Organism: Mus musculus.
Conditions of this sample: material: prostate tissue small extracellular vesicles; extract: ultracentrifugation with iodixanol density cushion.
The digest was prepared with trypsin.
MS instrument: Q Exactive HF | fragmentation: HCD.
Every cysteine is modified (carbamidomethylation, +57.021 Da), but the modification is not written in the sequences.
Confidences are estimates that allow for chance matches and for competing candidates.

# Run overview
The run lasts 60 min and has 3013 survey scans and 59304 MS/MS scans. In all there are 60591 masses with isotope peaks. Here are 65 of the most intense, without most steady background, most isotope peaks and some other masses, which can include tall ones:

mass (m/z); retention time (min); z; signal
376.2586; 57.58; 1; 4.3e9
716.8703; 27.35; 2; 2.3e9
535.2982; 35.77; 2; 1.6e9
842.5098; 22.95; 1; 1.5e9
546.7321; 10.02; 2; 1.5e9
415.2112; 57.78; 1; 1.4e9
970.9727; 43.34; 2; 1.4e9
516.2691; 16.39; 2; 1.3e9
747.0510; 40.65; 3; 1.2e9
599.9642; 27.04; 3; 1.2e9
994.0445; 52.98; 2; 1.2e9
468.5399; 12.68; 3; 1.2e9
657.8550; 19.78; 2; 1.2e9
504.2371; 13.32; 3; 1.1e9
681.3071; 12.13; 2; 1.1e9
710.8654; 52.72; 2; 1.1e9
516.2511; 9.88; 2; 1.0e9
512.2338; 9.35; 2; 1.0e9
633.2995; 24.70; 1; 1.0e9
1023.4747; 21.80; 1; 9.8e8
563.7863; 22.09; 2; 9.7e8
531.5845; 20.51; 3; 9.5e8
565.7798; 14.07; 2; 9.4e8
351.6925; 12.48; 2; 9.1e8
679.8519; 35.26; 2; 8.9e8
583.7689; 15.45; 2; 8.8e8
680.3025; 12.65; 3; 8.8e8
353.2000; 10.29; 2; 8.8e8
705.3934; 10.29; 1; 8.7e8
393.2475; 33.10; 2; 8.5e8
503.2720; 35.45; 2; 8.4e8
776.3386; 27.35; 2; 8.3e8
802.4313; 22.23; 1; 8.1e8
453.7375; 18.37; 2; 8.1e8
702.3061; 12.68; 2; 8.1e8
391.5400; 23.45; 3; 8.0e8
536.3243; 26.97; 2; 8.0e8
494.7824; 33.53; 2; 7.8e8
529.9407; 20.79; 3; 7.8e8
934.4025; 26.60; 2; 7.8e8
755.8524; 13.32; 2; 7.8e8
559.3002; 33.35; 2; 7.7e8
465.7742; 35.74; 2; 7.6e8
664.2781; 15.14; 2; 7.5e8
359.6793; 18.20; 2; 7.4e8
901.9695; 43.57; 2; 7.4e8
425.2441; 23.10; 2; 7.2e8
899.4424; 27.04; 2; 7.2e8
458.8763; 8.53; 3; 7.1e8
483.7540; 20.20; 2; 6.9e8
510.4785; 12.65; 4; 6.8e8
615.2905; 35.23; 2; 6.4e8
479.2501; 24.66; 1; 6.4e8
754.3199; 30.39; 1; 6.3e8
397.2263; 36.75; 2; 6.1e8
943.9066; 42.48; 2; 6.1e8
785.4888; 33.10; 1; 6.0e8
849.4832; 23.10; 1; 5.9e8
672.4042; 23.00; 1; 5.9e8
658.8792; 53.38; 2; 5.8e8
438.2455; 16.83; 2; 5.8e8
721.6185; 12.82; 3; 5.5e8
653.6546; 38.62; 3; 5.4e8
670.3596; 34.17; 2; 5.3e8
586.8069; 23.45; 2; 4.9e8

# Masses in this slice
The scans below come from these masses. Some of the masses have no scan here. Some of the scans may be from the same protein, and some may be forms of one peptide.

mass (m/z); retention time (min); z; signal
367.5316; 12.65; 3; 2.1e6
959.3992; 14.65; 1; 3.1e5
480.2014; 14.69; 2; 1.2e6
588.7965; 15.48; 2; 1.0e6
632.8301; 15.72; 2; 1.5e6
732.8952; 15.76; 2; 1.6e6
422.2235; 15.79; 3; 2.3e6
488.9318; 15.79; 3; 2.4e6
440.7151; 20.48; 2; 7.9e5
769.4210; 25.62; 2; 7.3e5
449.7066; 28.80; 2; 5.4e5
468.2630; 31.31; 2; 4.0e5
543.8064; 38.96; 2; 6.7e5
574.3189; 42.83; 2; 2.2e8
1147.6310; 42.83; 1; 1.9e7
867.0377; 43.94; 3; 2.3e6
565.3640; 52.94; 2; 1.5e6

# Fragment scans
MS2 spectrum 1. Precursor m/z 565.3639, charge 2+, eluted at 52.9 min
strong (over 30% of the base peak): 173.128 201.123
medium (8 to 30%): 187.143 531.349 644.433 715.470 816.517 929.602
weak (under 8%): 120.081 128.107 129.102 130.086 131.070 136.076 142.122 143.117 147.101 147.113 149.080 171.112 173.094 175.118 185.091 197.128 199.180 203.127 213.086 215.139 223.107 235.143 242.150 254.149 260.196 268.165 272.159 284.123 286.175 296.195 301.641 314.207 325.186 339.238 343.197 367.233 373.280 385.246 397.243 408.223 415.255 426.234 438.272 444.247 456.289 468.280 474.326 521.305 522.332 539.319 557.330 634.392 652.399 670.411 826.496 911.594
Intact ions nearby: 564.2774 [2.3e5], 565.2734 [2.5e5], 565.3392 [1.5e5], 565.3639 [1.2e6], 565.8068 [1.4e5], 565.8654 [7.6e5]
Top candidate: TVLTALGTILK
Confidence: near certain
Competing matches: -
Protein: Myoglobin (Mb, P04247)
Matched peaks: 173.128 a(2), 201.123 b(2), 929.602 y(9), 816.517 y(8), 715.470 y(7), 187.143 int. LT-CO, 531.349 y(5), 644.433 y(6), 215.139 int. LT, 143.117 int. LG-CO, 260.196 y(2), 171.112 int. LG, 129.102 y(1)-H2O, 147.113 y(1), 373.280 y(3), 314.207 b(3), 197.128 int. LT-H2O, 268.165 int. LTA-H2O, 254.149 int. LGT-H2O, 911.594 y(9)-H2O, 474.326 y(4), 272.159 int. LGT, 385.246 int. VLTA, 343.197 int. TALG, 286.175 int. LTA, 130.086 y(1)-NH3, 296.195 b(3)-H2O, 468.280 b(5)-H2O, 415.255 b(4), 242.150 int. ALG, 397.243 b(4)-H2O

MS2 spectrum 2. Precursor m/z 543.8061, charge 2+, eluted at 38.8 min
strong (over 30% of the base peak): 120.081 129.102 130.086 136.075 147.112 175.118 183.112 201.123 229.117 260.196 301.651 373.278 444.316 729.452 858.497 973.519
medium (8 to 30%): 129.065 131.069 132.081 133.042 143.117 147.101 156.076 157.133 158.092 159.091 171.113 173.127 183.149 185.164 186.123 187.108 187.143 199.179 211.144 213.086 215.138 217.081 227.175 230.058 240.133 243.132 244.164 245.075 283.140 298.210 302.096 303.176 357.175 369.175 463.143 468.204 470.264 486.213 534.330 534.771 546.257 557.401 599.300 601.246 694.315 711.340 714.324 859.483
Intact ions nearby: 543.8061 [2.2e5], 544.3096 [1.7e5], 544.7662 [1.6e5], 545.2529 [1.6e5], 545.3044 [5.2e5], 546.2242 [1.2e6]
Top candidate: LDEGDIALLK
Confidence: near certain
Competing matches: -
Protein: 26S proteasome regulatory subunit 7 (Psmc2, P46471)
Matched peaks: 201.123 a(2), 229.117 b(2), 147.112 y(1), 129.102 y(1)-H2O, 973.519 y(9), 858.497 y(8), 260.196 y(2), 130.086 y(1)-NH3, 444.316 y(4), 729.452 y(7), 373.278 y(3), 357.175 int. GDIA, 557.401 y(5), 298.210 int. IAL, 302.096 int. DEG, 714.324 b(7)

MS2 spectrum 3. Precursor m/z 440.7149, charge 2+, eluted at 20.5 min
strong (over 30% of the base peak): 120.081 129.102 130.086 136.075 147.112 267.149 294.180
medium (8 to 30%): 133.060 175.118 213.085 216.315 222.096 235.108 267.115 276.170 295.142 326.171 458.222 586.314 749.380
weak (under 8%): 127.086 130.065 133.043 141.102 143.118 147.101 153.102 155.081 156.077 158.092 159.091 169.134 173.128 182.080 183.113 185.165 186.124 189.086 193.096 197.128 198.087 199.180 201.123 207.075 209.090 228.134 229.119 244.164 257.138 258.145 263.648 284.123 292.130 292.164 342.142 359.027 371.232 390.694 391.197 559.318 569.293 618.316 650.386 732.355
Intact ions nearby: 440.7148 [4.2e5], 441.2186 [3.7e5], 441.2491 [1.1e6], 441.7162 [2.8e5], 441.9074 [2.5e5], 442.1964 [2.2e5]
Top candidate: MYKPDLN
Confidence: likely
Competing matches: -
Protein: Collagen alpha-5(VI) chain (Col6a5, A6H584), if the peptide is right
Matched peaks: 136.075 immonium Y, 458.222 y(4), 133.060 y(1), 267.115 a(2), 586.314 y(5), 749.380 y(6), 569.293 y(5)-NH3, 228.134 y(2)-H2O, 229.119 y(2)-NH3, 732.355 y(6)-NH3

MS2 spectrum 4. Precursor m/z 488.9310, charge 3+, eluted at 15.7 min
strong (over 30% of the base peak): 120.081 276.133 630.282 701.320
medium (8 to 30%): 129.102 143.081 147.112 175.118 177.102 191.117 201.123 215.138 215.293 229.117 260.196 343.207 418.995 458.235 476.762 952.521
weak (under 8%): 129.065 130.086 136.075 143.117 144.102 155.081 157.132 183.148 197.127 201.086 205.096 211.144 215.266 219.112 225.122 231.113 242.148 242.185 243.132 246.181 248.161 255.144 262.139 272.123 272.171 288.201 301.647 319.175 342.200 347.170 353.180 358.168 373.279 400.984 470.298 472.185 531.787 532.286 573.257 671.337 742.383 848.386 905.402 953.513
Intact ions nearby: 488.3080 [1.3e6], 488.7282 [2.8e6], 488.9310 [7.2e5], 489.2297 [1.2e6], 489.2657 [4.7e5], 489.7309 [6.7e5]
Top candidate: AAEIQPLAQSHATK
Confidence: very likely
Competing matches: -
Protein: Myoglobin (Mb, P04247)
Matched peaks: 147.112 y(1), 129.102 y(1)-H2O, 143.081 b(2), 476.762 y(9)^2, 952.521 y(9), 130.086 y(1)-NH3, 272.123 b(3), 742.383 y(7), 532.286 y(10)-H2O^2 iso1, 531.787 y(10)-H2O^2, 671.337 y(6), 248.161 y(2)

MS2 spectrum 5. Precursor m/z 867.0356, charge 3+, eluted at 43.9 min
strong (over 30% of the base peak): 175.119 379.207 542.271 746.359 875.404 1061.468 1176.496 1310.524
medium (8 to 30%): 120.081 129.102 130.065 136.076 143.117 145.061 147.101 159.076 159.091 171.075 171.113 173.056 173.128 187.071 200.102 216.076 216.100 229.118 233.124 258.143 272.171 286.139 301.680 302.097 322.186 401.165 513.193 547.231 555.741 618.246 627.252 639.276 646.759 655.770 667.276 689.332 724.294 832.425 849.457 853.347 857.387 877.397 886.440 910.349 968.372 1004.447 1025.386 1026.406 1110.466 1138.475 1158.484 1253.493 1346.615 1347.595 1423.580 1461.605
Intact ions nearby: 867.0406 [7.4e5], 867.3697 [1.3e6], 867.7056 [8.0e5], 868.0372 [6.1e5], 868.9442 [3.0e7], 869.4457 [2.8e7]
Top candidate: SGAQGEHGEDGLDGLDGEEGFYGFR
Confidence: near certain
Competing matches: -
Protein: Collagen alpha-5(VI) chain (Col6a5, A6H584)
Matched peaks: 1176.496 y(10), 746.359 y(6), 1061.468 y(9), 875.404 y(7), 542.271 y(4), 379.207 y(3), 175.119 y(1), 1310.524 b(14), 1025.386 b(11), 286.139 int. DGL, 145.061 b(2), 136.076 immonium Y, 1138.475 b(12), 143.117 int. GL-CO, 1253.493 b(13), 689.332 y(5), 401.165 int. DGLD, 968.372 b(10), 120.081 immonium F, 171.113 int. GL, 216.100 b(3), 302.097 int. GED, 187.071 int. GE, 655.770 b(14)^2, 667.276 b(7), 1004.447 y(8), 853.347 b(9), 1346.615 y(12), 173.056 int. DG, 627.252 b(13)^2, 646.759 b(14)-H2O^2, 1461.605 y(13), 200.102 int. AQ, 1158.484 y(10)-H2O, 724.294 b(8), 229.118 int. LD, 322.186 y(2), 159.076 int. GE-CO, 857.387 y(7)-H2O, 513.193 b(11)^2, 618.246 b(13)-H2O^2

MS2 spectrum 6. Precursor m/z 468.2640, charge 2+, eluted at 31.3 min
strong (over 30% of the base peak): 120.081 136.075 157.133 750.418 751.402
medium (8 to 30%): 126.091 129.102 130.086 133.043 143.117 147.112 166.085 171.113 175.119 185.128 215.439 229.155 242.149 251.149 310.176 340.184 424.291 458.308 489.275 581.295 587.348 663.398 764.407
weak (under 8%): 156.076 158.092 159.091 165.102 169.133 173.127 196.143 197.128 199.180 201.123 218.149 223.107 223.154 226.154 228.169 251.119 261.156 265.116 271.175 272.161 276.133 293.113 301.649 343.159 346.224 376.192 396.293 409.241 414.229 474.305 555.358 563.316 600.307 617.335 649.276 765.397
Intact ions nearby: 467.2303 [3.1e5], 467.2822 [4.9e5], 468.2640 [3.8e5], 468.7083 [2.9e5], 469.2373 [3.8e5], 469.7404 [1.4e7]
Top candidate: ALGIGDVYK
Confidence: near certain
Competing matches: -
Protein: Collagen alpha-5(VI) chain (Col6a5, A6H584)
Matched peaks: 157.133 a(2), 751.402 y(7), 136.075 immonium Y, 185.128 b(2), 147.112 y(1), 129.102 y(1)-H2O, 310.176 y(2), 581.295 y(5), 130.086 y(1)-NH3, 242.149 b(3), 343.159 int. GIGD, 409.241 y(3)

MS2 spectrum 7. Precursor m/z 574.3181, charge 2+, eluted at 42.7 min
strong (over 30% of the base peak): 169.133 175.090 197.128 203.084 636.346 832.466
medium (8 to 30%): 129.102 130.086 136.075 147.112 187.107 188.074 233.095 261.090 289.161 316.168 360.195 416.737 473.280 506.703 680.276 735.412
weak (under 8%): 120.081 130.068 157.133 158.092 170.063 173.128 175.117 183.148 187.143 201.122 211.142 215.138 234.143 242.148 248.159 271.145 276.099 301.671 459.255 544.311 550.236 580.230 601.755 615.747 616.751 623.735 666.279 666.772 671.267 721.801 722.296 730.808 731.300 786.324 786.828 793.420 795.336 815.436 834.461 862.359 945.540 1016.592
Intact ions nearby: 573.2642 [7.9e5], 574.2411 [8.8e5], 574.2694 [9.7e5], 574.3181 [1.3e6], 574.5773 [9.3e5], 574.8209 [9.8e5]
Top candidate: MALKQISSNR
Confidence: very likely
Competing matches: -
Protein: S-formylglutathione hydrolase (Esd, Q9R0P3)
Matched peaks: 832.466 y(7), 203.084 b(2), 175.090 a(2), 416.737 y(7)^2, 473.280 y(8)^2, 316.168 b(3), 289.161 y(2), 175.117 y(1), 945.540 y(8), 1016.592 y(9), 173.128 int. IS-CO, 201.122 int. IS, 815.436 y(7)-NH3, 242.148 int. QI, 158.092 y(1)-NH3

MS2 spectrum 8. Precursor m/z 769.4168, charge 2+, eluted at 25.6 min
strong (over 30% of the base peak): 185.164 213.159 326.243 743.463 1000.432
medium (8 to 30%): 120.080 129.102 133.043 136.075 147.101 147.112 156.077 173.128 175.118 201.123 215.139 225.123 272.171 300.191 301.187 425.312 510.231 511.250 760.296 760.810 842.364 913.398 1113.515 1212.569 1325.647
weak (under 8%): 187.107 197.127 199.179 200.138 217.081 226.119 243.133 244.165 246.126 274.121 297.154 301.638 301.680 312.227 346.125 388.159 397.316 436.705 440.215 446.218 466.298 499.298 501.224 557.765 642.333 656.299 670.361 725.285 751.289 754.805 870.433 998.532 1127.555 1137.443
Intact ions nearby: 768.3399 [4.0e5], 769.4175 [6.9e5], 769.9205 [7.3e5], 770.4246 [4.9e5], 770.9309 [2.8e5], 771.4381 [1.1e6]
Top candidate: VIIVISAGENHEEK
Confidence: near certain
Competing matches: -
Protein: Collagen alpha-5(VI) chain (Col6a5, A6H584)
Matched peaks: 213.159 b(2), 326.243 b(3), 185.164 a(2), 1000.432 y(9), 425.312 b(4), 1113.515 y(10), 129.102 y(1)-H2O, 842.364 y(7), 201.123 int. IS, 300.191 int. VIS, 147.112 y(1), 173.128 int. IS-CO, 913.398 y(8), 397.316 a(4), 656.299 y(5)

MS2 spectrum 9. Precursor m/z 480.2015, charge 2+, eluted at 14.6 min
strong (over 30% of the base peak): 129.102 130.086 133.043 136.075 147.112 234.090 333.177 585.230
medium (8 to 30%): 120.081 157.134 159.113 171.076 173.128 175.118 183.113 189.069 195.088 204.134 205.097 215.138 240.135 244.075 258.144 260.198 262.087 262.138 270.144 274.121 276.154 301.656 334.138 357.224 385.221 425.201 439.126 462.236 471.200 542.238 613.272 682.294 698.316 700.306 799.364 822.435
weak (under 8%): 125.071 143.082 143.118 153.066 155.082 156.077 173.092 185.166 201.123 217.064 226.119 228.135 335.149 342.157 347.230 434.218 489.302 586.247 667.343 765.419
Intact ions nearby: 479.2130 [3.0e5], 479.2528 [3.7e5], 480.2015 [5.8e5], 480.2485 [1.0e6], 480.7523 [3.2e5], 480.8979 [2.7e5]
Top candidate: CTLCYDK
Confidence: near certain
Competing matches: -
Protein: Collagen alpha-5(VI) chain (Col6a5, A6H584) (or a close relative)
Matched peaks: 147.112 y(1), 129.102 y(1)-H2O, 130.086 y(1)-NH3, 133.043 a(1), 136.075 immonium Y, 585.230 y(4), 234.090 a(2), 698.316 y(5), 262.138 y(2), 425.201 y(3), 799.364 y(6), 262.087 b(2), 439.126 int. CYD, 471.200 parent-H2O^2, 244.075 b(2)-H2O

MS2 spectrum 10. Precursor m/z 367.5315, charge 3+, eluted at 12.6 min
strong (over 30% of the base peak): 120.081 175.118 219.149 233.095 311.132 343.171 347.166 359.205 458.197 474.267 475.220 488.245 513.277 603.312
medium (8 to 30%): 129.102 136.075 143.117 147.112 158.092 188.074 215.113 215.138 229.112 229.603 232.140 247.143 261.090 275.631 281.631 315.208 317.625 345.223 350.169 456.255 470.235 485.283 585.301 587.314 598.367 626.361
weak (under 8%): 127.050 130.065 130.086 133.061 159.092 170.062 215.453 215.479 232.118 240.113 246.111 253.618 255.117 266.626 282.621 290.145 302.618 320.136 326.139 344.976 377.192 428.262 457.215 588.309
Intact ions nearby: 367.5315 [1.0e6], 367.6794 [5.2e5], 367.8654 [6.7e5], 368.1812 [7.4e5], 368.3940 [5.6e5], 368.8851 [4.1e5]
Top candidate: RGEIGLQGDR
Confidence: near certain
Competing matches: -
Protein: Collagen alpha-5(VI) chain (Col6a5, A6H584)
Matched peaks: 513.277 b(5), 175.118 y(1), 347.166 y(3), 475.220 y(4), 343.171 b(3), 458.197 y(4)-NH3, 158.092 y(1)-NH3, 598.367 a(6), 456.255 b(4), 485.283 a(5), 626.361 b(6), 229.112 y(4)-H2O^2, 229.603 y(4)-NH3^2, 457.215 y(4)-H2O, 290.145 y(2), 428.262 a(4), 588.309 y(5)

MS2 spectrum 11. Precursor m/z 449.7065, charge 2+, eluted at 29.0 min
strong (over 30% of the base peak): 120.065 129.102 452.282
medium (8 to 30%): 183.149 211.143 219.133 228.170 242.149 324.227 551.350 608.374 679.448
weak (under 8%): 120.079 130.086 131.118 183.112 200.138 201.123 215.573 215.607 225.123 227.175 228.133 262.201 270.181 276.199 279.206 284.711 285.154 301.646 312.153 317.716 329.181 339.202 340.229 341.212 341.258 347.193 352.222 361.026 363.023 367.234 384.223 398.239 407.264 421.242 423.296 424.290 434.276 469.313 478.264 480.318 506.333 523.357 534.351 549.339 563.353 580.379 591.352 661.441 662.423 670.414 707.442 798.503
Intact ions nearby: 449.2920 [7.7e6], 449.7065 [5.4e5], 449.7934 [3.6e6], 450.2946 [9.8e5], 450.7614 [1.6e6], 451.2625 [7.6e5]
Top candidate: not identified

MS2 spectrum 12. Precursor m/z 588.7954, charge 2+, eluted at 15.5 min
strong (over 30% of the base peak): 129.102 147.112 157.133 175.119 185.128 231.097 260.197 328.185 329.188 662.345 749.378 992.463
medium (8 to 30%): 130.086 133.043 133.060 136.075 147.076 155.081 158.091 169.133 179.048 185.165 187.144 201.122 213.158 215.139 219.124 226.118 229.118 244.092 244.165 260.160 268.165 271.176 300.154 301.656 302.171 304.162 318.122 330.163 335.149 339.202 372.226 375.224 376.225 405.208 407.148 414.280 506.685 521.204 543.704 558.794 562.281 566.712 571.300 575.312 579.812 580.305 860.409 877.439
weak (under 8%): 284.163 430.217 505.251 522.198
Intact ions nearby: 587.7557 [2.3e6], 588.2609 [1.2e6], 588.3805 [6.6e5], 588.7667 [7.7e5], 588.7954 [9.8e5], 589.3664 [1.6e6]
Top candidate: ALDQSSGITER
Confidence: near certain
Competing matches: -
Protein: Collagen alpha-5(VI) chain (Col6a5, A6H584)
Matched peaks: 175.119 y(1), 157.133 a(2), 749.378 y(7), 992.463 y(9), 185.128 b(2), 662.345 y(6), 575.312 y(5), 304.162 y(2), 877.439 y(8), 405.208 y(3), 300.154 b(3), 158.091 y(1)-NH3, 860.409 y(8)-NH3, 430.217 y(8)-H2O^2

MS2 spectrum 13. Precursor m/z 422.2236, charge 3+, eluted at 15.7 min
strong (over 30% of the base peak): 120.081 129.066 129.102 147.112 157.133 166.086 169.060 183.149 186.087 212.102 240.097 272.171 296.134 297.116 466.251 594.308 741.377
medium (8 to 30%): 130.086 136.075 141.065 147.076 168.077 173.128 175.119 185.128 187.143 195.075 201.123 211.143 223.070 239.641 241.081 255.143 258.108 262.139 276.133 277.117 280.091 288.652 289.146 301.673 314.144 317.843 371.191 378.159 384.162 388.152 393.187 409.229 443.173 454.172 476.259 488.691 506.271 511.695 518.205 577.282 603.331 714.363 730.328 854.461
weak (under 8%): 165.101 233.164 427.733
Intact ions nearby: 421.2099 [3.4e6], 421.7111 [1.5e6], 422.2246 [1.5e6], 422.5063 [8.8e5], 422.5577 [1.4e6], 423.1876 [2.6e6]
Top candidate: QGQPLFQGHPR
Confidence: near certain
Competing matches: -
Protein: Collagen alpha-5(VI) chain (Col6a5, A6H584)
Matched peaks: 120.081 immonium F, 466.251 y(4), 741.377 y(6), 272.171 y(2), 183.149 int. PL-CO, 594.308 y(5), 296.134 b(3)-H2O, 186.087 b(2), 297.116 b(3)-NH3, 169.060 b(2)-NH3, 211.143 int. PL, 371.191 y(6)^2, 476.259 y(8)^2, 175.119 y(1), 506.271 b(5)-H2O, 577.282 y(5)-NH3, 317.843 y(8)^3, 168.077 b(2)-H2O, 854.461 y(7), 255.143 y(2)-NH3, 276.133 int. FQ, 314.144 b(3), 409.229 y(3), 289.146 y(5)-NH3^2, 393.187 b(4)-H2O, 427.733 y(7)^2

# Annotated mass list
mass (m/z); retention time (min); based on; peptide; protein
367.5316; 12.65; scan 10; RGEIGLQGDR; Col6a5
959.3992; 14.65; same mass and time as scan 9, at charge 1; CTLCYDK; Col6a5 (or a close relative)
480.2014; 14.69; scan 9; CTLCYDK; Col6a5 (or a close relative)
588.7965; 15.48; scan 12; ALDQSSGITER; Col6a5
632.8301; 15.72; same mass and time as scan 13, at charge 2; QGQPLFQGHPR; Col6a5
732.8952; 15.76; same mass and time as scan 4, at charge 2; AAEIQPLAQSHATK; Mb
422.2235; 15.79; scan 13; QGQPLFQGHPR; Col6a5
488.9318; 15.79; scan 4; AAEIQPLAQSHATK; Mb
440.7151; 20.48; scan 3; MYKPDLN (uncertain); Col6a5, if the peptide is right
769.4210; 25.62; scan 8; VIIVISAGENHEEK; Col6a5
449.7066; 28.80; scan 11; unknown; -
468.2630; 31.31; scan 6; ALGIGDVYK; Col6a5
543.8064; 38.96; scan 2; LDEGDIALLK; Psmc2
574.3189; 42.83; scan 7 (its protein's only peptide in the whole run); MALKQISSNR; Esd (rests on one peptide)
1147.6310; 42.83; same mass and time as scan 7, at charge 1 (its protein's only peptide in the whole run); MALKQISSNR; Esd (rests on one peptide)
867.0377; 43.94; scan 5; SGAQGEHGEDGLDGLDGEEGFYGFR; Col6a5
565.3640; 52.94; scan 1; TVLTALGTILK; Mb

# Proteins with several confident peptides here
- Scans 1 and 4: 2 peptides of Myoglobin (Mb, P04247). These scans cover residues 68-78 and 84-97 of its 154 residues.
- Scans 5, 6, 8, 9, 10, 12 and 13: 7 peptides of Collagen alpha-5(VI) chain (Col6a5, A6H584). These scans cover residues 1171-1179, 1238-1248, 1462-1471, 1489-1513, 1794-1804, 1971-1977 and 2113-2126 of its 2640 residues. 1 of the peptides could also come from a close relative. Scan 3 may belong here too.